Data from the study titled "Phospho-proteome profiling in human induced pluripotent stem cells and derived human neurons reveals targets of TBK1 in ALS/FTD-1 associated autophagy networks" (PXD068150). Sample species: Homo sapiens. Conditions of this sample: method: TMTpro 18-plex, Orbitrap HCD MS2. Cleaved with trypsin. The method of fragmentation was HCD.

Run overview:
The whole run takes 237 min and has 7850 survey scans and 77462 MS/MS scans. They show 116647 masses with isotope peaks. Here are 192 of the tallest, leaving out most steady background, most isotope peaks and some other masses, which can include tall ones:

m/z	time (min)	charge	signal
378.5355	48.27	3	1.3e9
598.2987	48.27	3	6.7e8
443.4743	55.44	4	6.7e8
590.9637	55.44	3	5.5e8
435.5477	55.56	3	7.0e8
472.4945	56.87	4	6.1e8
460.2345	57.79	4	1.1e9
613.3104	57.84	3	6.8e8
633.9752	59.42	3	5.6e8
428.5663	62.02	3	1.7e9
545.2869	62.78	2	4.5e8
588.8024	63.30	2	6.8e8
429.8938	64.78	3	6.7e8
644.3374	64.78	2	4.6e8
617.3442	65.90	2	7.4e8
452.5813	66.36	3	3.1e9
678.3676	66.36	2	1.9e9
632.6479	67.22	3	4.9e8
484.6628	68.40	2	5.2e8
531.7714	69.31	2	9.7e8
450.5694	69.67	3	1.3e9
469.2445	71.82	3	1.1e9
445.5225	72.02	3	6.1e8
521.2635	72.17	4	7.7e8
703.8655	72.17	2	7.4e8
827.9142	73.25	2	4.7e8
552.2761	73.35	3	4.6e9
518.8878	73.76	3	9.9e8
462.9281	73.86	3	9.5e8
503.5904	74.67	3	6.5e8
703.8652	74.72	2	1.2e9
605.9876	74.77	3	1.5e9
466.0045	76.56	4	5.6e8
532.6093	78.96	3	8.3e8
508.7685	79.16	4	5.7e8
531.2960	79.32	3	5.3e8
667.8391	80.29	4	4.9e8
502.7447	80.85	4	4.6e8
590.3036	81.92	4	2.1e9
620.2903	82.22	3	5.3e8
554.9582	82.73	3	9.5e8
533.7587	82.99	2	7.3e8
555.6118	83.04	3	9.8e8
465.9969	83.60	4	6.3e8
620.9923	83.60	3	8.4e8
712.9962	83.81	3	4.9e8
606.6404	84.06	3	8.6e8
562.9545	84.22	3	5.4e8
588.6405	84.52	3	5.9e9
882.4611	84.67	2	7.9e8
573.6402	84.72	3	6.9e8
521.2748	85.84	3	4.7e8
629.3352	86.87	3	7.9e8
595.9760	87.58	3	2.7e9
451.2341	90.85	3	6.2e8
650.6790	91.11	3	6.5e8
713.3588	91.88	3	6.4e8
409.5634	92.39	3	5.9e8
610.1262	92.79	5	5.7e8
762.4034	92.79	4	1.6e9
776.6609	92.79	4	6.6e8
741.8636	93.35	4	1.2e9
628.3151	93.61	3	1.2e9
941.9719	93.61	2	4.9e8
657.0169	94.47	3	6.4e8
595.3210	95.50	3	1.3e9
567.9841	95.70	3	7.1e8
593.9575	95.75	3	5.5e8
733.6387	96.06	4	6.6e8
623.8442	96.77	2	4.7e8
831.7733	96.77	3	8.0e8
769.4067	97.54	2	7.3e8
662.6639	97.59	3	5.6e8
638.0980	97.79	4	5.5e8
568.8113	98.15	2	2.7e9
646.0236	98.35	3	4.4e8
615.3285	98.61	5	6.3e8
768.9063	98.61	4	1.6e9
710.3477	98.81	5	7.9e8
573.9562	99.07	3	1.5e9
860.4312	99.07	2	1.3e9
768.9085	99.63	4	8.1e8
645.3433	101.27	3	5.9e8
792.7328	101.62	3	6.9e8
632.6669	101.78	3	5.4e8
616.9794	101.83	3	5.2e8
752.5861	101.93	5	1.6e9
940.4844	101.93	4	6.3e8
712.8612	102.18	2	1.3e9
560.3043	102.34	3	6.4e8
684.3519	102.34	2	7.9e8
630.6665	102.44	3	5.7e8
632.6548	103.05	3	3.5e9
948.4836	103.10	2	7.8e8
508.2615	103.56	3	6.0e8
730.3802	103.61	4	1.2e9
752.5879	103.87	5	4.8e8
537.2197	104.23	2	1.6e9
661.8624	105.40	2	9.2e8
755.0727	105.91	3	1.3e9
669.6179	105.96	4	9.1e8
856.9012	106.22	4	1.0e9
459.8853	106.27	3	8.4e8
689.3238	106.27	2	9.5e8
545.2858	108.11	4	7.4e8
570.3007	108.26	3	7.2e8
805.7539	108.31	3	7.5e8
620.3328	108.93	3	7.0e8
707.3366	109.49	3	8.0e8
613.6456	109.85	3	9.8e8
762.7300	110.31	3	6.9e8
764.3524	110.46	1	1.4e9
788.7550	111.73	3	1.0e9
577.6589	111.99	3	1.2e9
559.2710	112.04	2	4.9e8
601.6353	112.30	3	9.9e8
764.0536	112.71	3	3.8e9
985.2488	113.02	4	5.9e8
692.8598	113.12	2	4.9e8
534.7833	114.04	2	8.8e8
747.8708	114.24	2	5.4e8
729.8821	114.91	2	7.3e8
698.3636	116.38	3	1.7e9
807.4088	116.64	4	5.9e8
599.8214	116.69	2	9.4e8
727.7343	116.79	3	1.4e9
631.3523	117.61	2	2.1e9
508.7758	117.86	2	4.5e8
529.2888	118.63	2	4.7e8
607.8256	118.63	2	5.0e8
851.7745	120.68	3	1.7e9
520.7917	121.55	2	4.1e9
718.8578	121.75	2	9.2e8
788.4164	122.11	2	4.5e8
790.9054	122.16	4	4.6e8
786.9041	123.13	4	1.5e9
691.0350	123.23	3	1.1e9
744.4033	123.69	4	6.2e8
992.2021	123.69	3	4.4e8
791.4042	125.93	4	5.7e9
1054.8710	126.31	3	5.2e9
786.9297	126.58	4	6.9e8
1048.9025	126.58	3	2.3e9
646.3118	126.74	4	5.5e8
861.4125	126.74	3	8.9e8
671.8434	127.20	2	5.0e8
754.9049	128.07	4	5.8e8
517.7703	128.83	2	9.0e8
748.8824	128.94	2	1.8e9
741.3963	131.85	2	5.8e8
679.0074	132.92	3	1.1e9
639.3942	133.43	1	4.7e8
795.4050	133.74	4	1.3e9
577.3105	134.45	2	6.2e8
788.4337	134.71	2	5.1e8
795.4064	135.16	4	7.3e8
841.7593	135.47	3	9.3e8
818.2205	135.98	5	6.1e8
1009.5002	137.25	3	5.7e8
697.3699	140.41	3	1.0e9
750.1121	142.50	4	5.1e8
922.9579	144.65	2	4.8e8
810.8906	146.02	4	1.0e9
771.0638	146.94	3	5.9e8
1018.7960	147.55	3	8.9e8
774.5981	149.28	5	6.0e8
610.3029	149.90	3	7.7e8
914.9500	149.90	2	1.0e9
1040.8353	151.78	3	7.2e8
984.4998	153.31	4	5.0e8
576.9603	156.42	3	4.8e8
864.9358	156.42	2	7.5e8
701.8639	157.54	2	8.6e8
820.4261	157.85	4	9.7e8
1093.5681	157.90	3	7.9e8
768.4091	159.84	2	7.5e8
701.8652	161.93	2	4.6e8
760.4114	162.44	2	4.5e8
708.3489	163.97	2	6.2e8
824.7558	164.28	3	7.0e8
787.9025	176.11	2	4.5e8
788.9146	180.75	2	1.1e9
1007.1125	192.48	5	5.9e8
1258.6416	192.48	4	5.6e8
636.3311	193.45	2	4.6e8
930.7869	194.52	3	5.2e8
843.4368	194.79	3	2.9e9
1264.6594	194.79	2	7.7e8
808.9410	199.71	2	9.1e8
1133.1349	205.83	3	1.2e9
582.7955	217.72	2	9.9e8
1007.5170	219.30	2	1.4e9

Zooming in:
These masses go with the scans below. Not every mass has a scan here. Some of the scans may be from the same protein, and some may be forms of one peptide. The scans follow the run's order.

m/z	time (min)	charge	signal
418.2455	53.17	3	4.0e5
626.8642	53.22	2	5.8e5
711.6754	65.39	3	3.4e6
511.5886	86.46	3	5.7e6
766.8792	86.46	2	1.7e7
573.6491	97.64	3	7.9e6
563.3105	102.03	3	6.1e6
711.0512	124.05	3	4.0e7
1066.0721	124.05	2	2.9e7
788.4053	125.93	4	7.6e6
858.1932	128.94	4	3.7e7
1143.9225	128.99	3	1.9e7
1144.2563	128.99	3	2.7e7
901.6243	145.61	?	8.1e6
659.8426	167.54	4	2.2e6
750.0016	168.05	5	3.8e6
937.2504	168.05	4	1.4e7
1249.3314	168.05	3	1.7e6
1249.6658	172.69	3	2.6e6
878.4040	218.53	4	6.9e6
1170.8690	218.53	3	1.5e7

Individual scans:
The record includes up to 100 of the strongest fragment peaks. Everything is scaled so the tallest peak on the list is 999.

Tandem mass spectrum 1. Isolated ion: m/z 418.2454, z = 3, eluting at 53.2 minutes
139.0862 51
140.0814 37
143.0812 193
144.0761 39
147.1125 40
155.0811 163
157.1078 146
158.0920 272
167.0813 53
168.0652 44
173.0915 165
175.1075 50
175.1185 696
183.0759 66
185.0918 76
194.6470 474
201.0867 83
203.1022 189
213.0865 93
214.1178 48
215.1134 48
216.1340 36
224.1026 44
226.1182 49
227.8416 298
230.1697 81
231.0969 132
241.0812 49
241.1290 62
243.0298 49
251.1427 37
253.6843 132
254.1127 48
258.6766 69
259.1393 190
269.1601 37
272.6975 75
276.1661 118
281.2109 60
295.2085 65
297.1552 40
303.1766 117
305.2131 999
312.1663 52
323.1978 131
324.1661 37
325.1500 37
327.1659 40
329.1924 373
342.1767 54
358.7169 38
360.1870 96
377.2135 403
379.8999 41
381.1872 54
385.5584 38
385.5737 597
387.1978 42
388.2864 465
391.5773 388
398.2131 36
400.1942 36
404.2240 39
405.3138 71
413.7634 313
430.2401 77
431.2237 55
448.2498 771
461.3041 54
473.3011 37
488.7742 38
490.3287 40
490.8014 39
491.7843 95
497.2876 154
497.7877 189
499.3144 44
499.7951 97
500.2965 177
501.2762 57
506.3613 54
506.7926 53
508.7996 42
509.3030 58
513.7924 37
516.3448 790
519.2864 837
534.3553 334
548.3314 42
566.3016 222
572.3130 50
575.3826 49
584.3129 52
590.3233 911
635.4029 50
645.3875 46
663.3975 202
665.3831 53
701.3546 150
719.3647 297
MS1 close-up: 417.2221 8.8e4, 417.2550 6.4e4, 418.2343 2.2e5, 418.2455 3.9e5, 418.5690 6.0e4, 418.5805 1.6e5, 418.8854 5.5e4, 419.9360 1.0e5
Fragment assignments: 143.0812: AA internal | 155.0811: AT-H2O internal | 157.1078: y1-H2O | 158.0920: y1-NH3 | 173.0915: AT internal | 175.1075: TT-CO internal | 175.1185: y1 | 183.0759: EA-H2O internal | 185.0918: TT-H2O internal | 201.0867: EA internal | 203.1022: TT internal | 213.0865: TE-H2O internal | 214.1178: AAA internal | 231.0969: TE internal | 251.1427: y5-H2O²⁺ | 258.6766: b2-H2O²⁺ | 259.1393: y2-NH3 | 276.1661: y2 | 305.2131: tag ion | 323.1978: b3-H2O²⁺ | 358.7169: b4-H2O²⁺ | 360.1870: y7²⁺ | 377.2135: y3 | 405.3138: a1 | 430.2401: y4-H2O | 431.2237: y4-NH3 | 448.2498: y4 | 501.2762: y5-H2O | 506.3613: a2 | 516.3448: b2-H2O | 519.2864: y5 | 534.3553: b2 | 572.3130: y6-H2O | 590.3233: y6 | 635.4029: a3 | 645.3875: b3-H2O | 663.3975: b3 | 701.3546: y7-H2O | 719.3647: y7
Peptide: K[+304.2071]TEAAATTR
Confidence: 95%
Could also be: -
Source protein: Microtubule-associated protein 4 (MAP4, P27816)

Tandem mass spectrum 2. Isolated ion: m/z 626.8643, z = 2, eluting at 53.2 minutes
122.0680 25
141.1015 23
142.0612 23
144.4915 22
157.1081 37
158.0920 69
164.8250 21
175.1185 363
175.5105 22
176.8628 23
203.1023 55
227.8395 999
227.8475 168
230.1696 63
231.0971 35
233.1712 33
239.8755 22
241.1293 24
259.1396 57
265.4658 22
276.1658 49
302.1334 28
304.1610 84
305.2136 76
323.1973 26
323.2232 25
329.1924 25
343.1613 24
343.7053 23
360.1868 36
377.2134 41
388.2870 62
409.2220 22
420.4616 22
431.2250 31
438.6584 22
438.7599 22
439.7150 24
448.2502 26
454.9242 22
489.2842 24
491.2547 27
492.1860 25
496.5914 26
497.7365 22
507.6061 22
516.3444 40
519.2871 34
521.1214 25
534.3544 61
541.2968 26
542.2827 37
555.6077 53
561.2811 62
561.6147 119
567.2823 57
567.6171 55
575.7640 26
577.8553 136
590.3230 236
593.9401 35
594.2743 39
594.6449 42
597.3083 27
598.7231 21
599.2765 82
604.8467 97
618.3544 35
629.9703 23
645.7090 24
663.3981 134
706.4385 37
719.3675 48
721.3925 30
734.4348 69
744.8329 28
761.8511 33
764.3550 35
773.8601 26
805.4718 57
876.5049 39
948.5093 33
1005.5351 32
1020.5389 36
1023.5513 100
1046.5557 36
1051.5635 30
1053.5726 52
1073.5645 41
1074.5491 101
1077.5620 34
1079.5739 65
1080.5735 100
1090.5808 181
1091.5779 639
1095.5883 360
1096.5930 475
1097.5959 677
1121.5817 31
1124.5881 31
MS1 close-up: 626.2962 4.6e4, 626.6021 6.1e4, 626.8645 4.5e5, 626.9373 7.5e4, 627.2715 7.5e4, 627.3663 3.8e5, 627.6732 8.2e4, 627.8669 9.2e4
The same neutral mass as scan 1, in a different charge state and at about the same time. The peaks in common include scan 1's y1, y2, y3, y4, y5, y6, y7 and y7²⁺.
Fragment assignments: 157.1081: y1-H2O | 158.0920: y1-NH3 | 175.1185: y1 | 259.1396: y2-NH3 | 276.1658: y2 | 305.2136: tag ion | 360.1868: y7²⁺ | 377.2134: y3 | 431.2250: y4-NH3 | 438.7599: b6²⁺ | 448.2502: y4 | 489.2842: b7²⁺ | 516.3444: b2-H2O | 519.2871: y5 | 534.3544: b2 | 590.3230: y6 | 663.3981: b3 | 706.4385: a4 | 719.3675: y7 | 734.4348: b4 | 805.4718: b5 | 876.5049: b6
Peptide: K[+304.2071]TEAAATTR
Confidence: 70%
Could also be: [+304.2071]-KTEAAATTR (prob. 25%)
The doubt is over which residue is modified.
Source protein: Microtubule-associated protein 4 (MAP4, P27816)

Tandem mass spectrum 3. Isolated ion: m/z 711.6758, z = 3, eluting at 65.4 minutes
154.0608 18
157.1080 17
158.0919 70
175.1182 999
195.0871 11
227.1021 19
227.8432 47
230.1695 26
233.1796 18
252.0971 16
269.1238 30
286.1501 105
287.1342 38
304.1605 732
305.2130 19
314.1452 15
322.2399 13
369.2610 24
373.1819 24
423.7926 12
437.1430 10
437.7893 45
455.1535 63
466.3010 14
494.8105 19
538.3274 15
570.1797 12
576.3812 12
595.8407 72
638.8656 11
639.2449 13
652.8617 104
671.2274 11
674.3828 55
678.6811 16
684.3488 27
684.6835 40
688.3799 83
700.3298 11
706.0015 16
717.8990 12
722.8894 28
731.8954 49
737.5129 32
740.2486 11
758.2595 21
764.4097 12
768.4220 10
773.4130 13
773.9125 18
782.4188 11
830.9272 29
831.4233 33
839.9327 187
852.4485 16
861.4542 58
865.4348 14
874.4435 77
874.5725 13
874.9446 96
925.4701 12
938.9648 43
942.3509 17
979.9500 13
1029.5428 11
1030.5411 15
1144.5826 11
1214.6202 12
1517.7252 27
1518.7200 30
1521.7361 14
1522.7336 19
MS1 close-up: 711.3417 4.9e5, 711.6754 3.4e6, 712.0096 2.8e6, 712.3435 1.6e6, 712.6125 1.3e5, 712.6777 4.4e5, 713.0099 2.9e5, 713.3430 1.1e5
Fragment assignments: 157.1080: y1-H2O | 158.0919: y1-NH3 | 175.1182: y1 | 195.0871: HG internal | 286.1501: y2-H2O | 287.1342: y2-NH3 | 304.1605: y2 | 305.2130: tag ion | 369.2610: b1²⁺ | 437.1430: y3-H2O | 437.7893: b2²⁺ | 455.1535: y3 | 466.3010: b3²⁺ | 494.8105: b4²⁺ | 538.3274: b5²⁺ | 570.1797: y4 | 595.8407: b6²⁺ | 652.8617: b7²⁺ | 671.2274: y5 | 688.3799: b8²⁺ | 706.0015: precursor-NH3³⁺ | 722.8894: b9-H2O²⁺ | 731.8954: b9²⁺ | 737.5129: b1 | 740.2486: y6-H2O | 758.2595: y6 | 773.4130: b10-H2O²⁺ | 773.9125: b10-NH3²⁺ | 782.4188: b10²⁺ | 830.9272: b11-H2O²⁺ | 831.4233: b11-NH3²⁺ | 839.9327: b11²⁺ | 874.5725: b2 | 979.9500: b13²⁺
Peptide: [+304.2071]-K[+304.2071]HGGSDNASTDC[+47.9847]ER
Confidence: 90%
Could also be: -
Source protein: Nardilysin (NRDC, O43847)

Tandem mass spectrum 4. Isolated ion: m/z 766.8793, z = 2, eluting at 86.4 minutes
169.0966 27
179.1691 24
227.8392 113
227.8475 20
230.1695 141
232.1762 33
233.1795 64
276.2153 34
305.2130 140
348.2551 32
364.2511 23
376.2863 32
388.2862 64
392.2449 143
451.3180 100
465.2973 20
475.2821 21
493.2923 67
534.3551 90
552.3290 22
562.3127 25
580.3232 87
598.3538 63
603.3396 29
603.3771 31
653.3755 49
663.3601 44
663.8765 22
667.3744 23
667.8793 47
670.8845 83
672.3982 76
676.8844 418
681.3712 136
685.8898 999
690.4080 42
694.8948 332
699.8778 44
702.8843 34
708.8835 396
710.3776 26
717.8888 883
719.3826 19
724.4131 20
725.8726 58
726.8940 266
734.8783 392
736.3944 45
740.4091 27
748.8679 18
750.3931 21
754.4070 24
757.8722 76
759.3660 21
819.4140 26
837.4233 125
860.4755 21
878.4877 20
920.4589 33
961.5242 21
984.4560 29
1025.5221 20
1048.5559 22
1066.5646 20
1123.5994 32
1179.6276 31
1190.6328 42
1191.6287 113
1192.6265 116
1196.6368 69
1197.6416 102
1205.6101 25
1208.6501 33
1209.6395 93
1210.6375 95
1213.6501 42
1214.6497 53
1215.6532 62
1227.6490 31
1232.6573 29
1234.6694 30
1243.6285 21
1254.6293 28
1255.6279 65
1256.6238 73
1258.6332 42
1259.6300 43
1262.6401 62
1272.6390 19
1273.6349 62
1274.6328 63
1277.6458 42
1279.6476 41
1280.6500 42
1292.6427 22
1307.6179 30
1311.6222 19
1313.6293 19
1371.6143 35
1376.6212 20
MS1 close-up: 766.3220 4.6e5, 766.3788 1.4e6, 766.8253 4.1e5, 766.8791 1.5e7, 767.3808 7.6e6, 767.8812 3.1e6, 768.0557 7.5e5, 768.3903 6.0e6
Fragment assignments: 305.2130: tag ion | 364.2511: a1 | 392.2449: b1 | 451.3180: y1 | 465.2973: a2 | 475.2821: b2-H2O | 493.2923: b2 | 534.3551: y2-CH4SO | 552.3290: a3 | 562.3127: b3-H2O | 580.3232: b3 | 598.3538: y2 | 653.3755: a4 | 663.3601: b4-H2O | 667.3744: y3-H3PO4 | 681.3712: b4 | 717.8888: precursor-H3PO4²⁺ | 734.8783: precursor-CH4SO²⁺ | 750.3931: b5-H2O | 754.4070: y4-H3PO4 | 757.8722: precursor-H2O²⁺ | 837.4233: b6-H3PO4 | 984.4560: b7-H3PO4
Peptide: [+304.2071]-STSTSS[+79.9663]M[+15.9949]K[+304.2071]
Confidence: 70%
Could also be: [+304.2071]-STSTS[+79.9663]SM[+15.9949]K[+304.2071] (prob. 25%)
The doubt is over which residue is modified.
Source protein: Microtubule-associated protein 4 (MAP4, P27816)

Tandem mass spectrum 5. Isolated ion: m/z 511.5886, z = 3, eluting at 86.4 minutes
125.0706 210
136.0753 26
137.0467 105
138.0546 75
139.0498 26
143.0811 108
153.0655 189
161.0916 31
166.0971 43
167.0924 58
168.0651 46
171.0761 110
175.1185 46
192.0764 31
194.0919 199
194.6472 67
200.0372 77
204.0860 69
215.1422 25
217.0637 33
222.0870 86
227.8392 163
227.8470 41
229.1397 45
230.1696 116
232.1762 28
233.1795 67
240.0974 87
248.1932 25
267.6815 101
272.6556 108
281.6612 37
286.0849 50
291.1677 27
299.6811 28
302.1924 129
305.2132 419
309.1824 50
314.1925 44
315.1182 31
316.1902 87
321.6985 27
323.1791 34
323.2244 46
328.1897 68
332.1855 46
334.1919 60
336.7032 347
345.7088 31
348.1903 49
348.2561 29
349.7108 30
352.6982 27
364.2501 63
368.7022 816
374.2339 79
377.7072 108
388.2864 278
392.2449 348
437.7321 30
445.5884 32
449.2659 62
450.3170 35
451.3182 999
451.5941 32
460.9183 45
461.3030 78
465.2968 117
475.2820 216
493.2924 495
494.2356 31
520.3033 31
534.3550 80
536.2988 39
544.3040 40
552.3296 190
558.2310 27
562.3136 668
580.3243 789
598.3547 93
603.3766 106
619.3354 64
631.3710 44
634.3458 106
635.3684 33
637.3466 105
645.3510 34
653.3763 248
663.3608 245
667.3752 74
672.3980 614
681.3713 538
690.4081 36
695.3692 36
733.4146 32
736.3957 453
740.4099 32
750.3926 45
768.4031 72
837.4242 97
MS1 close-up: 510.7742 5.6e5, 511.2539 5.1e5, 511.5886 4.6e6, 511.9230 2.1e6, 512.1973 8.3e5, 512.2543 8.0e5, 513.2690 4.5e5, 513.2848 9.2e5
Fragment assignments: 267.6815: y2-CH4SO²⁺ | 291.1677: y2-NH3²⁺ | 299.6811: y2²⁺ | 305.2132: tag ion | 334.1919: y3-H3PO4²⁺ | 364.2501: a1 | 377.7072: y4-H3PO4²⁺ | 392.2449: b1 | 451.3182: y1 | 465.2968: a2 | 475.2820: b2-H2O | 493.2924: b2 | 534.3550: y2-CH4SO | 552.3296: a3 | 562.3136: b3-H2O | 580.3243: b3 | 598.3547: y2 | 653.3763: a4 | 663.3608: b4-H2O | 667.3752: y3-H3PO4 | 681.3713: b4 | 740.4099: a5 | 750.3926: b5-H2O | 768.4031: b5 | 837.4242: b6-H3PO4
Peptide: [+304.2071]-STSTSS[+79.9663]M[+15.9949]K[+304.2071]
Confidence: 99%
Could also be: -
Source protein: Microtubule-associated protein 4 (MAP4, P27816)

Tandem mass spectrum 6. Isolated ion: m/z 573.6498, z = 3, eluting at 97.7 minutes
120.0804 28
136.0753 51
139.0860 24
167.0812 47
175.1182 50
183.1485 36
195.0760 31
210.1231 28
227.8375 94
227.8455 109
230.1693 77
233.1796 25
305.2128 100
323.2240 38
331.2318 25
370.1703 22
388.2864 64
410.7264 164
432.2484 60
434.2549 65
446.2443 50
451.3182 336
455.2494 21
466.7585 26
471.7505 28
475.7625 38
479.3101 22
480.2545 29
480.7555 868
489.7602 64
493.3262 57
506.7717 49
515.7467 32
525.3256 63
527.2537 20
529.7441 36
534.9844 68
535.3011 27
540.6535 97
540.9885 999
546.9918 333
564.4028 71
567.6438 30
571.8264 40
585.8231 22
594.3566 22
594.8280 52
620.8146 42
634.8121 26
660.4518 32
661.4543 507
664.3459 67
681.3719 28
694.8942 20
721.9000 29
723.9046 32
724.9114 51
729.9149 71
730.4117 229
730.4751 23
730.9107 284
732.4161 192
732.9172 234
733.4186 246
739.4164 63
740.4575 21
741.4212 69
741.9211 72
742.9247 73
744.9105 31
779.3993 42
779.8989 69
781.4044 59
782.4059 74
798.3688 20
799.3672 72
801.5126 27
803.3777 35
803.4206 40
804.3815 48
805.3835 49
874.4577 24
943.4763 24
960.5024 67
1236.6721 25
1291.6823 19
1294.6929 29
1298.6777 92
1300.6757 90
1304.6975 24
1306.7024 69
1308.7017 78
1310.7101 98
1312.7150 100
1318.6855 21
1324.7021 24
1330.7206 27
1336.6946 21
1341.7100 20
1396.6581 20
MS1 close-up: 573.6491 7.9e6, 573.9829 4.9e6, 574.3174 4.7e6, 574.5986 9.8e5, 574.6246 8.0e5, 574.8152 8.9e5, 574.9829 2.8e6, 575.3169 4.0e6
Fragment assignments: 305.2128: tag ion | 331.2318: y3²⁺ | 410.7264: b4²⁺ | 434.2549: b1 | 446.2443: b5²⁺ | 451.3182: y1 | 479.3101: y6-H3PO4²⁺ | 480.7555: b6-H3PO4²⁺ | 529.7441: b6²⁺ | 535.3011: b2 | 540.9885: precursor-H3PO4³⁺ | 564.4028: y2 | 567.6438: precursor-H2O³⁺ | 585.8231: b8-H3PO4²⁺ | 594.3566: y8-H3PO4²⁺ | 634.8121: b8²⁺ | 661.4543: y3 | 664.3459: b3 | 730.4751: y4-H3PO4 | 801.5126: y5-H3PO4 | 803.4206: b4-NH3 | 874.4577: b5-NH3 | 960.5024: b6-H3PO4
Peptide: [+304.2071]-ETERAS[+79.9663]PIK[+304.2071]
Confidence: 99%
Could also be: -
Source protein: Microtubule-associated protein 4 (MAP4, P27816)

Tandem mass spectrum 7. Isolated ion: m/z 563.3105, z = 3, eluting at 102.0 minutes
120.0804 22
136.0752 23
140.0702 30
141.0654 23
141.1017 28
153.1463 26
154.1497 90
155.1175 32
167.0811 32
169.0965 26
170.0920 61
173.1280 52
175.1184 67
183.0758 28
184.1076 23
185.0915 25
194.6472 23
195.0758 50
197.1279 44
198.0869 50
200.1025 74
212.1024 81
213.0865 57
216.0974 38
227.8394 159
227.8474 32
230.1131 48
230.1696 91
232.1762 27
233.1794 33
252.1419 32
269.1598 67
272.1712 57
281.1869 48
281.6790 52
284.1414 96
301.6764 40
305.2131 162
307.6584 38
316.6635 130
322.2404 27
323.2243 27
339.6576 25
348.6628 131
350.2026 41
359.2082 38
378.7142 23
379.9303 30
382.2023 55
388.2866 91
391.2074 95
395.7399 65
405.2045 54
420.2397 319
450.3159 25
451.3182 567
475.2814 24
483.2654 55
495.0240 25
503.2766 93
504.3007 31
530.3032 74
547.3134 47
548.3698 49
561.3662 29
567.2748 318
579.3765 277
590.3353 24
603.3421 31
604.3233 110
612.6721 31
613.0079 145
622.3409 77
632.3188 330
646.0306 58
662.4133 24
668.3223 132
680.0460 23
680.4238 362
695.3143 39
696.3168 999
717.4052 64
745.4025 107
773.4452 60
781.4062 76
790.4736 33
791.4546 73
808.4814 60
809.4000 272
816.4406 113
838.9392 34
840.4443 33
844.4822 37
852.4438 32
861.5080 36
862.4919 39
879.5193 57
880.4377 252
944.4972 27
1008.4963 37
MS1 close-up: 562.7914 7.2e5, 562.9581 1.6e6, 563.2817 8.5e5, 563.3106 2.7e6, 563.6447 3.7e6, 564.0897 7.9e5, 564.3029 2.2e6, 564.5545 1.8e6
Fragment assignments: 200.1025: AQ internal | 212.1024: QT-H2O internal | 230.1131: QT internal | 281.6790: y2-NH3²⁺ | 305.2131: tag ion | 395.7399: y4-H2O²⁺ | 420.2397: b1 | 451.3182: y1 | 503.2766: b2-CH4SO | 561.3662: y2-H2O | 567.2748: b2 | 579.3765: y2 | 632.3188: b3-CH4SO | 662.4133: y3-H2O | 668.3223: a3 | 680.4238: y3 | 696.3168: b3 | 745.4025: b4-CH4SO | 781.4062: a4 | 790.4736: y4-H2O | 791.4546: y4-NH3 | 808.4814: y4 | 809.4000: b4 | 816.4406: b5-CH4SO | 852.4438: a5 | 861.5080: y5-H2O | 862.4919: y5-NH3 | 879.5193: y5 | 880.4377: b5 | 944.4972: b6-CH4SO | 1008.4963: b6
Peptide: [+304.2071]-DM[+15.9949]EIAQTQK[+304.2071]
Confidence: 99%
Could also be: -
Source protein: Microtubule-associated protein 4 (MAP4, P27816)

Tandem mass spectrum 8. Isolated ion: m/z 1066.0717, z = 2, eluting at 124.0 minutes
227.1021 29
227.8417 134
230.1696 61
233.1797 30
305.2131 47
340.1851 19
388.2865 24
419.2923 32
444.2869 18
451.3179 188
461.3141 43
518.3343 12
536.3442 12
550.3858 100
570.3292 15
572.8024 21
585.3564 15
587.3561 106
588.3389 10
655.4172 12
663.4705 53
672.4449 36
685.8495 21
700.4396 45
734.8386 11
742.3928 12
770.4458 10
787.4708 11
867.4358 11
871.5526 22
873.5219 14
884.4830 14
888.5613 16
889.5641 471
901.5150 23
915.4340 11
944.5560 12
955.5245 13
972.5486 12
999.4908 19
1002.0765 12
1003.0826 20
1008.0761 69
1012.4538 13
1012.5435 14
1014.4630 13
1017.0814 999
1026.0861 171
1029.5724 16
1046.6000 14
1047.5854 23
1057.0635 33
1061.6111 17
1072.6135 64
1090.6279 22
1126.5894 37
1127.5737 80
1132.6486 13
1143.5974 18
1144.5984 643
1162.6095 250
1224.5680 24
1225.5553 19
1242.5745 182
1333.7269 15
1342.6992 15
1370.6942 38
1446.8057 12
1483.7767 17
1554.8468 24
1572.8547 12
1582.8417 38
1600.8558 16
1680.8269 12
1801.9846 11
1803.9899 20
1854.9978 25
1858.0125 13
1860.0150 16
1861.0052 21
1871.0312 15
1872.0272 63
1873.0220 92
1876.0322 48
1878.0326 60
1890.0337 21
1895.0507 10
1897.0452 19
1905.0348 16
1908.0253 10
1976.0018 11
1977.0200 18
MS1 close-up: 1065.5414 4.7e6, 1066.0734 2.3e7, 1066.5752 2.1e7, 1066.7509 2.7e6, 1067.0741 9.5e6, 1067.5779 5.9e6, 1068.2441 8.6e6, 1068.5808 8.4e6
Fragment assignments: 227.1021: PE internal | 305.2131: tag ion | 340.1851: PEI internal | 451.3179: y1 | 461.3141: b1 | 518.3343: b2 | 550.3858: y2 | 572.8024: b9-H3PO4²⁺ | 587.3561: b3-H3PO4 | 663.4705: y3 | 685.8495: b11-H3PO4²⁺ | 700.4396: b4-H3PO4 | 734.8386: b11²⁺ | 742.3928: b12-H3PO4²⁺ | 787.4708: b5-H3PO4 | 867.4358: b5-H2O | 871.5526: y5-H2O | 889.5641: y5 | 901.5150: b6-H3PO4 | 972.5486: b7-H3PO4 | 999.4908: b6 | 1017.0814: precursor-H3PO4²⁺ | 1029.5724: b8-H3PO4 | 1057.0635: precursor-H2O²⁺ | 1061.6111: y7 | 1132.6486: y8 | 1144.5984: b9-H3PO4 | 1224.5680: b9-H2O | 1225.5553: b9-NH3 | 1242.5745: b9 | 1333.7269: y10 | 1370.6942: b11-H3PO4 | 1446.8057: y11 | 1483.7767: b12-H3PO4 | 1572.8547: y13-H3PO4 | 1582.8417: b13-H3PO4 | 1680.8269: b13
Peptide: [+304.2071]-RGS[+79.9663]LSNAGDPEIVK[+304.2071]
Confidence: 99%
Could also be: -
Source protein: Nardilysin (NRDC, O43847)

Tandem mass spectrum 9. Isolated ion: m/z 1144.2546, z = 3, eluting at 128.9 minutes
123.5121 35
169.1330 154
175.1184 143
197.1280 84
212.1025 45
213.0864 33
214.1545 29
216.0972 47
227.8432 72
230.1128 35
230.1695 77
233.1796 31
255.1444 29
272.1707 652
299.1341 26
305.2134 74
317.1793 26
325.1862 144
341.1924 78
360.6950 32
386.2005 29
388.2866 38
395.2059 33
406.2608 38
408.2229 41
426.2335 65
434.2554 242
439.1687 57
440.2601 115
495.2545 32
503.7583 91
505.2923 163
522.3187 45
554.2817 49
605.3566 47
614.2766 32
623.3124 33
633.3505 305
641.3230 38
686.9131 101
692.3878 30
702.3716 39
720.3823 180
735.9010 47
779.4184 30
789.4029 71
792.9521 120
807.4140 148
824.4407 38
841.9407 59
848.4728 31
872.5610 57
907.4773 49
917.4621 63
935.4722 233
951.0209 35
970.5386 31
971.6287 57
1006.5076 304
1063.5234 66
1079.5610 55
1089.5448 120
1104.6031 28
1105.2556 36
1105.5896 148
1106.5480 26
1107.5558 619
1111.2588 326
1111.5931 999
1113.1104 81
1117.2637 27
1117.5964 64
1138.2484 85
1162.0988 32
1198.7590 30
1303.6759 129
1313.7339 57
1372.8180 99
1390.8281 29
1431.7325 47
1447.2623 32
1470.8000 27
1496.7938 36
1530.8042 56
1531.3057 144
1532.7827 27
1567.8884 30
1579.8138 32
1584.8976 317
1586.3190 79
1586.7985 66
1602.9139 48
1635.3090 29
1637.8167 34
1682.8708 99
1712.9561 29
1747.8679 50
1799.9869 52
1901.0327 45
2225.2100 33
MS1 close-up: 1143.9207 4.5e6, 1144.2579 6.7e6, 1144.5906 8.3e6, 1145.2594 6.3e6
Fragment assignments: 169.1330: PV-CO internal | 175.1184: y1 | 197.1280: PV internal | 212.1025: QT-H2O internal | 213.0864: PD internal | 216.0972: QS internal | 230.1128: QT internal | 255.1444: y2-NH3 | 272.1707: y2 | 305.2134: tag ion | 325.1862: PVQ internal | 341.1924: y3-H3PO4 | 406.2608: a1 | 426.2335: TPVQ internal | 434.2554: b1 | 439.1687: y3 | 440.2601: y4-H3PO4 | 505.2923: b2 | 605.3566: a3 | 614.2766: PDSSNI internal | 633.3505: b3 | 641.3230: PVQTSQ internal | 686.9131: y10-H3PO4²⁺ | 692.3878: y9²⁺ | 702.3716: b4-H2O | 720.3823: b4 | 735.9010: y10²⁺ | 779.4184: a5 | 789.4029: b5-H2O | 792.9521: y12-H3PO4²⁺ | 807.4140: b5 | 841.9407: y12²⁺ | 872.5610: y5-H3PO4 | 907.4773: a6 | 917.4621: b6-H2O | 935.4722: b6 | 951.0209: y15-H3PO4²⁺ | 970.5386: y5 | 971.6287: y6-H3PO4 | 1006.5076: b7 | 1079.5610: a8 | 1089.5448: b8-H2O | 1107.5558: b8 | 1111.2588: precursor-H3PO4³⁺ | 1111.5931: precursor-H3PO4³⁺ isotope | 1113.1104: y18-H3PO4²⁺ | 1138.2484: precursor-NH3³⁺ | 1162.0988: y18²⁺ | 1198.7590: y8-H3PO4 | 1303.6759: b10 | 1372.8180: y10-H3PO4 | 1431.7325: b11 | 1470.8000: y10 | 1530.8042: b24-H3PO4²⁺ | 1531.3057: b24-H3PO4²⁺ isotope | 1532.7827: b12 | 1584.8976: y12-H3PO4 | 1682.8708: y12 | 1712.9561: y13-H3PO4 | 1747.8679: b14 | 1799.9869: y14-H3PO4 | 1901.0327: y15-H3PO4 | 2225.2100: y18-H3PO4
Peptide: [+304.2071]-EAQSSQATPVQTSQPDSSNIVK[+304.2071]VS[+79.9663]PR picked at isotope +1
Confidence: 99%
Could also be: -
Source protein: 5'-3' exoribonuclease 1 (XRN1, Q8IZH2)

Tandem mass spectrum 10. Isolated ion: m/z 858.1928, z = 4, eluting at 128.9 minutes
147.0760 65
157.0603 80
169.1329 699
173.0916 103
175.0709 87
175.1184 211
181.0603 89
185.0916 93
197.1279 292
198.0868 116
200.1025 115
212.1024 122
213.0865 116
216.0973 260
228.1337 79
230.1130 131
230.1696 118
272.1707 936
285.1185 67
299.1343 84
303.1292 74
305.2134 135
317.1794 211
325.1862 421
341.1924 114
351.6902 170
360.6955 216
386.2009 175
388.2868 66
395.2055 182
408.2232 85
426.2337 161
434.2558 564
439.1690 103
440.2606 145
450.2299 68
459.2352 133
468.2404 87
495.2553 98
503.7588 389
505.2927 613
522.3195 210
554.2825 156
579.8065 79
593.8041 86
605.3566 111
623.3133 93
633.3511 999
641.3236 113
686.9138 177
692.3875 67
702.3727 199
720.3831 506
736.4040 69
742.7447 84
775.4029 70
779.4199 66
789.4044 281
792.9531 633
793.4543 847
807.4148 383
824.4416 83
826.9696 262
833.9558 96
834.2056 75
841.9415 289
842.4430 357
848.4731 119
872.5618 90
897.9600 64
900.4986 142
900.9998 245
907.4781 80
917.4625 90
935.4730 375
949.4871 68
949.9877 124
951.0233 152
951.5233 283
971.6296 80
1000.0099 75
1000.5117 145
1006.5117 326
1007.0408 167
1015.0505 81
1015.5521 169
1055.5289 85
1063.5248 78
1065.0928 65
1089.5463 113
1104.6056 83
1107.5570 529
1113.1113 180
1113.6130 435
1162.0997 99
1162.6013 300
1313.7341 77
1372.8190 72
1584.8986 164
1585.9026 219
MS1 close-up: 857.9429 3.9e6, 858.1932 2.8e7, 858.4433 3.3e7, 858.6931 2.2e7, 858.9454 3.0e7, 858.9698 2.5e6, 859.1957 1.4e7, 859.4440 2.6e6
Fragment assignments: 147.0760: SS-CO internal | 157.0603: SS-H2O internal | 169.1329: PV-CO internal | 173.0916: AT internal | 175.0709: SS internal | 175.1184: y1 | 185.0916: PD-CO internal | 197.1279: PV internal | 198.0868: QS-H2O internal | 200.1025: AQ internal | 212.1024: QT-H2O internal | 213.0865: PD internal | 216.0973: QS internal | 228.1337: VQ internal | 230.1130: QT internal | 272.1707: y2 | 285.1185: QSS-H2O internal | 303.1292: QSS internal | 305.2134: tag ion | 325.1862: PVQ internal | 341.1924: y3-H3PO4 | 426.2337: TPVQ internal | 434.2558: b1 | 439.1690: y3 | 440.2606: y4-H3PO4 | 505.2927: b2 | 605.3566: a3 | 633.3511: b3 | 641.3236: PVQTSQ internal | 686.9138: y10-H3PO4²⁺ | 692.3875: y9²⁺ | 702.3727: b4-H2O | 720.3831: b4 | 779.4199: a5 | 789.4044: b5-H2O | 792.9531: y12-H3PO4²⁺ | 793.4543: y12-H3PO4²⁺ isotope | 807.4148: b5 | 841.9415: y12²⁺ | 842.4430: y12²⁺ isotope | 872.5618: y5-H3PO4 | 900.4986: y14-H3PO4²⁺ | 900.9998: y14-H3PO4²⁺ isotope | 907.4781: a6 | 917.4625: b6-H2O | 935.4730: b6 | 949.4871: y14²⁺ | 949.9877: y14²⁺ isotope | 951.0233: y15-H3PO4²⁺ | 951.5233: y15-H3PO4²⁺ isotope | 971.6296: y6-H3PO4 | 1000.0099: y15²⁺ | 1000.5117: y15²⁺ isotope | 1006.5117: b7 | 1015.0505: y16-H3PO4²⁺ | 1015.5521: y16-H3PO4²⁺ isotope | 1055.5289: y16-NH3²⁺ | 1089.5463: b8-H2O | 1107.5570: b8 | 1113.1113: y18-H3PO4²⁺ | 1113.6130: y18-H3PO4²⁺ isotope | 1162.0997: y18²⁺ | 1372.8190: y10-H3PO4 | 1584.8986: y12-H3PO4 | 1585.9026: y12-H3PO4 isotope
Peptide: [+304.2071]-EAQSSQATPVQTSQPDSSNIVK[+304.2071]VS[+79.9663]PR
Confidence: 99%
Could also be: -
Source protein: 5'-3' exoribonuclease 1 (XRN1, Q8IZH2)

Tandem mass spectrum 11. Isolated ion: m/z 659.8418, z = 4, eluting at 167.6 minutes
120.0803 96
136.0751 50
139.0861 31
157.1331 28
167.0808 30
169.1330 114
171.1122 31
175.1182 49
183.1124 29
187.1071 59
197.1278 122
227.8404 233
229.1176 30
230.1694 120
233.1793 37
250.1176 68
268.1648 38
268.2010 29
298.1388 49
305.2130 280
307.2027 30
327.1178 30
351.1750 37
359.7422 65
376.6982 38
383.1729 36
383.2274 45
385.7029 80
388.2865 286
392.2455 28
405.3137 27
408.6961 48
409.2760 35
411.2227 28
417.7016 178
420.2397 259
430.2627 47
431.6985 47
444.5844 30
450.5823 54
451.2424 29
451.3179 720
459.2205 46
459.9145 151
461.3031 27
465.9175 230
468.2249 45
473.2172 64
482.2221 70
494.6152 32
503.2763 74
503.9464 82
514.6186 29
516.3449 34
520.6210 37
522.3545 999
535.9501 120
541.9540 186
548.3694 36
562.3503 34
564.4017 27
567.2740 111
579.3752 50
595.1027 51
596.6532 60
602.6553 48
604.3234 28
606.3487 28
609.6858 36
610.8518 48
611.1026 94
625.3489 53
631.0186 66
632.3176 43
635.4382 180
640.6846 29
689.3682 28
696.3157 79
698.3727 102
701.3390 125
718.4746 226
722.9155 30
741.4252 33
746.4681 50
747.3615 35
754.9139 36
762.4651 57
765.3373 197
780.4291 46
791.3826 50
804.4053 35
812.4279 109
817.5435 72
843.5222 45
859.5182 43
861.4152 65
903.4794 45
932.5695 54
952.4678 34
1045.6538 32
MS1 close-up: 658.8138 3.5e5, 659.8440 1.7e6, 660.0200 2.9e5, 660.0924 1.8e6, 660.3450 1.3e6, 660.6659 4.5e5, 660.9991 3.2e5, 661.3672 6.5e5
Fragment assignments: 229.1176: LD internal | 305.2130: tag ion | 359.7422: y4-H3PO4²⁺ | 392.2455: a1 | 409.2760: y5-H3PO4²⁺ | 420.2397: b1 | 451.3179: y1 | 503.2763: b2-CH4SO | 522.3545: y2 | 567.2740: b2 | 632.3176: b3-CH4SO | 635.4382: y3 | 696.3157: b3 | 698.3727: b7-H3PO4²⁺ | 718.4746: y4-H3PO4 | 747.3615: b7²⁺ | 754.9139: b8-H3PO4²⁺ | 762.4651: TK[+304.2071]LD internal | 765.3373: b4-H3PO4 | 812.4279: b9-H3PO4²⁺ | 817.5435: y5-H3PO4 | 859.5182: PTK[+304.2071]LD internal | 861.4152: b9²⁺ | 932.5695: y6-H3PO4 | 952.4678: b11-H3PO4²⁺ | 1045.6538: y7-H3PO4
Peptide: [+304.2071]-DM[+15.9949]ES[+79.9663]PTK[+304.2071]LDVT[+79.9663]LAK[+304.2071]
Confidence: 99%
Could also be: -
Source protein: Microtubule-associated protein 4 (MAP4, P27816)

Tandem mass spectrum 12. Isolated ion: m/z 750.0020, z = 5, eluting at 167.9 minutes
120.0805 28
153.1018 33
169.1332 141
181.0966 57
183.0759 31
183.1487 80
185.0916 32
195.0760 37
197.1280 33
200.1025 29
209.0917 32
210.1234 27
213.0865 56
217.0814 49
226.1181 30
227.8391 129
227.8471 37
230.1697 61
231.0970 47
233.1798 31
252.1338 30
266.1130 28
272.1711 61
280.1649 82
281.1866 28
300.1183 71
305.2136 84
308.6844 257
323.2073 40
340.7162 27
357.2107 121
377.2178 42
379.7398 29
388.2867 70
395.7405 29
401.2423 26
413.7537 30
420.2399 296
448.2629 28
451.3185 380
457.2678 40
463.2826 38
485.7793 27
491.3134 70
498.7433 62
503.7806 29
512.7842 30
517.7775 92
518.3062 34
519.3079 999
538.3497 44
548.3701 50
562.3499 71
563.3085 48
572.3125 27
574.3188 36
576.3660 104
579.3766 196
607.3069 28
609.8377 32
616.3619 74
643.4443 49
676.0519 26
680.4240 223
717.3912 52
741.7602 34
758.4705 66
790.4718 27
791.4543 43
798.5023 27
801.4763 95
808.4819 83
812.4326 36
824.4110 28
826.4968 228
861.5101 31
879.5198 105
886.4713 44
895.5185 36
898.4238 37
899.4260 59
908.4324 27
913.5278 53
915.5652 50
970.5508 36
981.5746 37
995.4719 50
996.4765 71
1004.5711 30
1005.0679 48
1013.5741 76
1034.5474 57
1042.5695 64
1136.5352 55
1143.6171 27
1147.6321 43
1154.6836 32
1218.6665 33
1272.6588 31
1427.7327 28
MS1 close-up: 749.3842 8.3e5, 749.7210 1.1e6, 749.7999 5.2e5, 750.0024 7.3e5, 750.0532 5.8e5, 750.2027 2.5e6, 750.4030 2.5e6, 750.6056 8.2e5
Relative to scan 7, the neutral mass is about 2058.06 Da heavier. Recurring here: that scan's b1, y1, y2, y3, y4 and y5.
Fragment assignments: 169.1332: VP-CO internal | 197.1280: VP internal | 200.1025: AQ internal | 213.0865: ET-H2O internal | 217.0814: SE internal | 231.0970: ET internal | 305.2136: tag ion | 340.7162: y3²⁺ | 395.7405: y4-H2O²⁺ | 420.2399: b1 | 451.3185: y1 | 491.3134: a2 | 519.3079: b2 | 562.3499: y2-NH3 | 579.3766: y2 | 616.3619: b3 | 643.4443: PIK[+304.2071] internal | 676.0519: y12³⁺ | 680.4240: y3 | 758.4705: PIK[+304.2071]D internal | 790.4718: y4-H2O | 791.4543: y4-NH3 | 798.5023: a5 | 808.4819: y4 | 824.4110: K[+304.2071]DM[+15.9949]E internal | 826.4968: b5 | 861.5101: y5-H2O | 879.5198: y5 | 895.5185: b6-H2O | 913.5278: b6 | 981.5746: y12-CH4SO²⁺ | 1004.5711: y12-H2O²⁺ | 1005.0679: y12-NH3²⁺ | 1013.5741: y12²⁺ | 1034.5474: PIK[+304.2071]DM[+15.9949]E internal | 1042.5695: b7 | 1143.6171: b8 | 1272.6588: b9
Peptide: [+304.2071]-DVPPLSETEAT[+79.9663]PVPIK[+304.2071]DM[+15.9949]EIAQTQK[+304.2071]
Confidence: 99%
Could also be: -
Source protein: Microtubule-associated protein 4 (MAP4, P27816)

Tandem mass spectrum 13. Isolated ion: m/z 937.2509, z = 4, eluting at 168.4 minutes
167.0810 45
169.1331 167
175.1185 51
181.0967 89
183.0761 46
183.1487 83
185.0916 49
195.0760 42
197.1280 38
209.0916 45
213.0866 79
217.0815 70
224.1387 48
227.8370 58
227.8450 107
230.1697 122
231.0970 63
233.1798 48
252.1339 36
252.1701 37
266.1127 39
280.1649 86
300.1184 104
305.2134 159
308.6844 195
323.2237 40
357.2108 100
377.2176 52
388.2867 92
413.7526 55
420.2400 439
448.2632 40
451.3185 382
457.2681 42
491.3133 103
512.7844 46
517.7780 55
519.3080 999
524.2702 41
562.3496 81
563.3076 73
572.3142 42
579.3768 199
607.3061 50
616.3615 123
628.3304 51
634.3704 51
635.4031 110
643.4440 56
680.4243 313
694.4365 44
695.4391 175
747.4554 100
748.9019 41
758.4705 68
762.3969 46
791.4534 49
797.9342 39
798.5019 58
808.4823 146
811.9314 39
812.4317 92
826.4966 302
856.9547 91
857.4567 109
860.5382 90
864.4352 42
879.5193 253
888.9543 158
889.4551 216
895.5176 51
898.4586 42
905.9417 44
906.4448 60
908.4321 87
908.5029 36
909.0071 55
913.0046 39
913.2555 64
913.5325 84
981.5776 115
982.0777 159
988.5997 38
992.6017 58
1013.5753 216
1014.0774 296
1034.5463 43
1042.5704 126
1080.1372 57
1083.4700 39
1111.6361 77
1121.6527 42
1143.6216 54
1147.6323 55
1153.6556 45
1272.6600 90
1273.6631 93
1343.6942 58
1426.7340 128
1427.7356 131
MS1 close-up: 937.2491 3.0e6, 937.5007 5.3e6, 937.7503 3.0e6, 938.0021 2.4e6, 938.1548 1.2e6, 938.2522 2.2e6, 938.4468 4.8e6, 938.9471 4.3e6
The same neutral mass as scan 12, in a different charge state and at about the same time. The peaks in common include scan 12's b8, b9, y1, y2, y3, y4, y5 and y12²⁺.
Fragment assignments: 169.1331: VP-CO internal | 197.1280: VP internal | 213.0866: ET-H2O internal | 217.0815: SE internal | 231.0970: ET internal | 305.2134: tag ion | 420.2400: b1 | 451.3185: y1 | 491.3133: a2 | 519.3080: b2 | 524.2702: PPLSE internal | 562.3496: y2-NH3 | 579.3768: y2 | 616.3615: b3 | 643.4440: PIK[+304.2071] internal | 680.4243: y3 | 758.4705: PIK[+304.2071]D internal | 791.4534: y4-NH3 | 798.5019: a5 | 808.4823: y4 | 826.4966: b5 | 879.5193: y5 | 895.5176: b6-H2O | 908.5029: y10²⁺ | 909.0071: y10²⁺ isotope | 913.5325: b6 | 981.5776: y12-CH4SO²⁺ | 982.0777: y12-CH4SO²⁺ isotope | 992.6017: y6 | 1013.5753: y12²⁺ | 1014.0774: y12²⁺ isotope | 1034.5463: PIK[+304.2071]DM[+15.9949]E internal | 1042.5704: b7 | 1111.6361: y14²⁺ | 1121.6527: y7 | 1143.6216: b8 | 1272.6600: b9 | 1273.6631: b9 isotope | 1343.6942: b10 | 1426.7340: b11-H3PO4 | 1427.7356: b11-H3PO4 isotope
Peptide: [+304.2071]-DVPPLSETEAT[+79.9663]PVPIK[+304.2071]DM[+15.9949]EIAQTQK[+304.2071]
Confidence: 99%
Could also be: -
Source protein: Microtubule-associated protein 4 (MAP4, P27816)

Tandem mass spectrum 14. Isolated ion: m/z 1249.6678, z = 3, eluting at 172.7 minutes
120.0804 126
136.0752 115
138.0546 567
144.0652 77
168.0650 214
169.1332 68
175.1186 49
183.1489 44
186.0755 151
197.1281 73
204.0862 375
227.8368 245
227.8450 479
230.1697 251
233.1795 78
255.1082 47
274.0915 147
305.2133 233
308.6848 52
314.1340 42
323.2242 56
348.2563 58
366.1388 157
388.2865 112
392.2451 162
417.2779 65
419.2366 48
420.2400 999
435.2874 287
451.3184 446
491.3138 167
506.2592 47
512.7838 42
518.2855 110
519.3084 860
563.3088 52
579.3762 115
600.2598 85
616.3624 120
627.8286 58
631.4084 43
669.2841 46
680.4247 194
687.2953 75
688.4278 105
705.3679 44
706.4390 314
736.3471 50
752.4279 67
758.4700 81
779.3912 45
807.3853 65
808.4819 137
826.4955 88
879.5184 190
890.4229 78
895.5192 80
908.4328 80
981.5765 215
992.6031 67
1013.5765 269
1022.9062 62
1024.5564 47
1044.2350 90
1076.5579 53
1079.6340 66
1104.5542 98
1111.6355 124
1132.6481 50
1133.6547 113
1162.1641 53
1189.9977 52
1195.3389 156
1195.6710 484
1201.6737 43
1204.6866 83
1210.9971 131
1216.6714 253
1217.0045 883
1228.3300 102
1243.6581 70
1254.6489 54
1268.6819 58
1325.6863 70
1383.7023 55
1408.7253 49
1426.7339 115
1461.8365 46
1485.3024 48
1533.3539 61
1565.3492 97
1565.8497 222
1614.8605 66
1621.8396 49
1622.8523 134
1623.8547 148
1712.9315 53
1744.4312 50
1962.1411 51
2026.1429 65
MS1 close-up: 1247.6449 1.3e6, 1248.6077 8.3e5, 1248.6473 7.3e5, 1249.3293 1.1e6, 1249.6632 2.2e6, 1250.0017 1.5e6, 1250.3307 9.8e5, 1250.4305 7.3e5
Fragment assignments: 305.2133: tag ion | 392.2451: a1 | 420.2400: b1 | 451.3184: y1 | 491.3138: a2 | 519.3084: b2 | 579.3762: y2 | 616.3624: b3 | 680.4247: y3 | 758.4700: PIK[+304.2071]D internal | 808.4819: y4 | 826.4955: b5 | 879.5184: y5 | 895.5192: b6-H3PO4 | 981.5765: y12-CH4SO²⁺ | 992.6031: y6 | 1013.5765: y12²⁺ | 1024.5564: b7-H3PO4 | 1076.5579: y23³⁺ | 1079.6340: y14-CH4SO²⁺ | 1111.6355: y14²⁺ | 1162.1641: y15²⁺ | 1204.6866: y8-CH4SO | 1216.6714: precursor-H3PO4³⁺ | 1217.0045: precursor-H3PO4³⁺ isotope | 1243.6581: precursor-NH3³⁺ | 1254.6489: b9-H3PO4 | 1268.6819: y8 | 1325.6863: b10-H3PO4 | 1383.7023: y9 | 1426.7339: b11-H3PO4 | 1565.3492: y23-H3PO4²⁺ | 1565.8497: y23-H3PO4²⁺ isotope | 1622.8523: b13-H3PO4 | 1623.8547: b13-H3PO4 isotope | 1962.1411: y12-CH4SO | 2026.1429: y12
Peptide: [+304.2071]-DVPPLS[+79.9663]ETEATPVPIK[+304.2071]DM[+15.9949]EIAQTQK[+304.2071] picked at isotope +1
Confidence: 95%
Could also be: -
Source protein: Microtubule-associated protein 4 (MAP4, P27816)

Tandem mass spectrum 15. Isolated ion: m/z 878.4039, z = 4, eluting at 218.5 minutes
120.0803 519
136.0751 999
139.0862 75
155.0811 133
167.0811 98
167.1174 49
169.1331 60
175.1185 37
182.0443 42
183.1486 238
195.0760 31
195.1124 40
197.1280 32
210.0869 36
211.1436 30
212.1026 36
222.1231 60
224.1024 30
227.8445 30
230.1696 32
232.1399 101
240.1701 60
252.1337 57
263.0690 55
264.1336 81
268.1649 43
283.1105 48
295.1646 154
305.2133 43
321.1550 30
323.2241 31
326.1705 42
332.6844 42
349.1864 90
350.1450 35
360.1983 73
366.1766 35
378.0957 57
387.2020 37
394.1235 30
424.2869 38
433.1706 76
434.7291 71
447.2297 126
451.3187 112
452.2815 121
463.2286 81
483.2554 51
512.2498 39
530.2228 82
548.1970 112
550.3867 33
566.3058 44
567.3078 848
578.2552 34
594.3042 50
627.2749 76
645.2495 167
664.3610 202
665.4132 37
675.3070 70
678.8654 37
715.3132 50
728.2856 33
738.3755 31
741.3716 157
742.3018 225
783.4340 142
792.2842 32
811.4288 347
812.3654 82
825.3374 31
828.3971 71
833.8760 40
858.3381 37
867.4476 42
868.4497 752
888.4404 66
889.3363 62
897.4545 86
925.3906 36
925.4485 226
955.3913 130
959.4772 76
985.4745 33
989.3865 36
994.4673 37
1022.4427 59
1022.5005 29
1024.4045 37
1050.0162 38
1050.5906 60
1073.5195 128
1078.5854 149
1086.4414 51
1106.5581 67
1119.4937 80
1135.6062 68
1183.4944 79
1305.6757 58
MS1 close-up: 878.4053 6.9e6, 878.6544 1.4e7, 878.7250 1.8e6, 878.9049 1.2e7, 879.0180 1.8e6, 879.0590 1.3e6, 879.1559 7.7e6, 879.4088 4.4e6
Fragment assignments: 120.0803: Imm-F | 136.0751: Imm-Y | 155.0811: GP internal | 167.1174: PP-CO internal | 183.1486: PI-CO internal | 195.1124: PP internal | 211.1436: PI internal | 212.1026: PN internal | 252.1337: PPG internal | 263.0690: DM[+15.9949] internal | 268.1649: GPI internal | 295.1646: y2 | 305.2133: tag ion | 349.1864: PPGP internal | 350.1450: PDH internal | 366.1766: DHL internal | 378.0957: DDM[+15.9949] internal | 394.1235: YDD internal | 424.2869: a1 | 433.1706: PGYD internal | 452.2815: b1 | 463.2286: PDHL internal | 512.2498: PPPGY internal | 530.2228: PPGYD internal | 548.1970: PGYDD internal | 567.3078: b2 | 578.2552: PGPNPD internal | 627.2749: PPPGYD internal | 645.2495: PPGYDD internal | 664.3610: b3 | 783.4340: a4 | 811.4288: b4 | 868.4497: b5 | 925.3906: y8-CH4SO | 989.3865: y8 | 1022.4427: y9-CH4SO | 1050.5906: a7 | 1078.5854: b7 | 1086.4414: y9 | 1119.4937: y10-CH4SO | 1135.6062: b8 | 1183.4944: y10 | 1305.6757: b10-H3PO4
Peptide: [+304.2071]-FDPFGPIGTS[+79.9663]PPGPNPDHLPPPGYDDM[+15.9949]YL
Confidence: 80%
Could also be: [+304.2071]-FDPFGPIGT[+79.9663]SPPGPNPDHLPPPGYDDM[+15.9949]YL (prob. 10%)
The doubt is over which residue is modified.
Source protein: Proteasome inhibitor PI31 subunit (PSMF1, Q92530)

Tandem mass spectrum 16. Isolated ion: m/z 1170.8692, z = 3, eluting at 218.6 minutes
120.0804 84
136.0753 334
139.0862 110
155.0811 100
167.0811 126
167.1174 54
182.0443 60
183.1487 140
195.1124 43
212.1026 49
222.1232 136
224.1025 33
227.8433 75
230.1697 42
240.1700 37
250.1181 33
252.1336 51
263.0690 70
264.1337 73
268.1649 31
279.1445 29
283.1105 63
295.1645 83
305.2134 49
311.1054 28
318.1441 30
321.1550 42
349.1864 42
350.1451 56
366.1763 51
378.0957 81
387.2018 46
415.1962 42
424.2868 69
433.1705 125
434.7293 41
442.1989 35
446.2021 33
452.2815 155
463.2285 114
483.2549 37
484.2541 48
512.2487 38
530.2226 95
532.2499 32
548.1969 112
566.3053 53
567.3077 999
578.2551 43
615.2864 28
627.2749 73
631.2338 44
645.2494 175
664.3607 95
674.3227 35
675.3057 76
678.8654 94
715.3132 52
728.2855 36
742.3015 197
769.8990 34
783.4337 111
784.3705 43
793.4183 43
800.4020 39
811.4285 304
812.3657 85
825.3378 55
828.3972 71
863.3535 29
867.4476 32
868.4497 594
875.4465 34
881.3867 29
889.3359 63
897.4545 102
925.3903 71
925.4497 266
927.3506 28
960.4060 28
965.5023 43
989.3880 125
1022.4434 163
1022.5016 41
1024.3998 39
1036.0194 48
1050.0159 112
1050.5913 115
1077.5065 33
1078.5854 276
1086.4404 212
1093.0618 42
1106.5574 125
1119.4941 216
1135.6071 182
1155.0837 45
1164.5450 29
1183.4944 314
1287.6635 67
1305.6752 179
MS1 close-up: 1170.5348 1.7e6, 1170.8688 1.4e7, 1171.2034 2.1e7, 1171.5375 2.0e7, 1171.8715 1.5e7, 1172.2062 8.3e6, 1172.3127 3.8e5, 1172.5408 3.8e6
Fragment assignments: 120.0804: Imm-F | 136.0753: Imm-Y | 155.0811: GP internal | 167.1174: PP-CO internal | 195.1124: PP internal | 212.1026: PN internal | 252.1336: PPG internal | 263.0690: DM[+15.9949] internal | 268.1649: GPI internal | 283.1105: M[+15.9949]Y-CO internal | 295.1645: y2 | 305.2134: tag ion | 311.1054: M[+15.9949]Y internal | 318.1441: PGY internal | 349.1864: PPGP internal | 350.1451: PDH internal | 366.1763: DHL internal | 378.0957: DDM[+15.9949] internal | 415.1962: PPGY internal | 424.2868: a1 | 433.1705: PGYD internal | 442.1989: y3 | 452.2815: b1 | 463.2285: PDHL internal | 512.2487: PPPGY internal | 530.2226: PPGYD internal | 548.1969: PGYDD internal | 567.3077: b2 | 578.2551: PGPNPD internal | 627.2749: PPPGYD internal | 645.2494: PPGYDD internal | 664.3607: b3 | 674.3227: PNPDHL internal | 783.4337: a4 | 793.4183: b4-H2O | 811.4285: b4 | 868.4497: b5 | 925.3903: y8-CH4SO | 965.5023: b6 | 989.3880: y8 | 1022.4434: y9-CH4SO | 1050.5913: a7 | 1078.5854: b7 | 1086.4404: y9 | 1119.4941: y10-CH4SO | 1135.6071: b8 | 1164.5450: b19²⁺ | 1183.4944: y10 | 1305.6752: b10-H3PO4
Peptide: [+304.2071]-FDPFGPIGTS[+79.9663]PPGPNPDHLPPPGYDDM[+15.9949]YL
Confidence: 90%
Could also be: [+304.2071]-FDPFGPIGT[+79.9663]SPPGPNPDHLPPPGYDDM[+15.9949]YL (prob. 5%)
The doubt is over which residue is modified.
Source protein: Proteasome inhibitor PI31 subunit (PSMF1, Q92530)

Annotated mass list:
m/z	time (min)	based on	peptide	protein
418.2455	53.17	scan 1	K[+304.2071]TEAAATTR	MAP4
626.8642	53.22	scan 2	K[+304.2071]TEAAATTR (site uncertain)	MAP4
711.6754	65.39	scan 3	[+304.2071]-K[+304.2071]HGGSDNASTDC[+47.9847]ER	NRDC
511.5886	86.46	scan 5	[+304.2071]-STSTSS[+79.9663]M[+15.9949]K[+304.2071]	MAP4
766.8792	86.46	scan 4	[+304.2071]-STSTSS[+79.9663]M[+15.9949]K[+304.2071] (site uncertain)	MAP4
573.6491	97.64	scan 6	[+304.2071]-ETERAS[+79.9663]PIK[+304.2071]	MAP4
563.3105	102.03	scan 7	[+304.2071]-DM[+15.9949]EIAQTQK[+304.2071]	MAP4
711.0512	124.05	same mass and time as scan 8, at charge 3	[+304.2071]-RGS[+79.9663]LSNAGDPEIVK[+304.2071]	NRDC
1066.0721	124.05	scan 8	[+304.2071]-RGS[+79.9663]LSNAGDPEIVK[+304.2071]	NRDC
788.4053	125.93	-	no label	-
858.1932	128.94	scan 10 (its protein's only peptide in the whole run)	[+304.2071]-EAQSSQATPVQTSQPDSSNIVK[+304.2071]VS[+79.9663]PR	XRN1 (rests on one peptide)
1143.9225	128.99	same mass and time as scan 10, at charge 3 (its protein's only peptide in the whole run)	[+304.2071]-EAQSSQATPVQTSQPDSSNIVK[+304.2071]VS[+79.9663]PR	XRN1 (rests on one peptide)
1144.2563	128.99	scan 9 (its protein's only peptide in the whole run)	[+304.2071]-EAQSSQATPVQTSQPDSSNIVK[+304.2071]VS[+79.9663]PR picked at isotope +1	XRN1 (rests on one peptide)
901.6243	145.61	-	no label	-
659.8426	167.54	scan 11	[+304.2071]-DM[+15.9949]ES[+79.9663]PTK[+304.2071]LDVT[+79.9663]LAK[+304.2071]	MAP4
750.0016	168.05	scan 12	[+304.2071]-DVPPLSETEAT[+79.9663]PVPIK[+304.2071]DM[+15.9949]EIAQTQK[+304.2071]	MAP4
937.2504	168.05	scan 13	[+304.2071]-DVPPLSETEAT[+79.9663]PVPIK[+304.2071]DM[+15.9949]EIAQTQK[+304.2071]	MAP4
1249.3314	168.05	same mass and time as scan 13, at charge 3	[+304.2071]-DVPPLSETEAT[+79.9663]PVPIK[+304.2071]DM[+15.9949]EIAQTQK[+304.2071]	MAP4
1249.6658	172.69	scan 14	[+304.2071]-DVPPLS[+79.9663]ETEATPVPIK[+304.2071]DM[+15.9949]EIAQTQK[+304.2071] picked at isotope +1	MAP4
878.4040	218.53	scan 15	[+304.2071]-FDPFGPIGTS[+79.9663]PPGPNPDHLPPPGYDDM[+15.9949]YL (site uncertain)	PSMF1
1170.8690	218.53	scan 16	[+304.2071]-FDPFGPIGTS[+79.9663]PPGPNPDHLPPPGYDDM[+15.9949]YL (site uncertain)	PSMF1

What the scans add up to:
- Scans 1, 2, 4, 5, 6, 7, 11, 12, 13 and 14: 6 peptides of Microtubule-associated protein 4 (MAP4, P27816). These scans cover residues 277-290, 353-361, 575-599, 863-870 and 959-967 of its 1152 residues.
- Scans 3 and 8: 2 peptides of Nardilysin (NRDC, O43847). These scans cover residues 92-105 and 258-271 of its 1151 residues.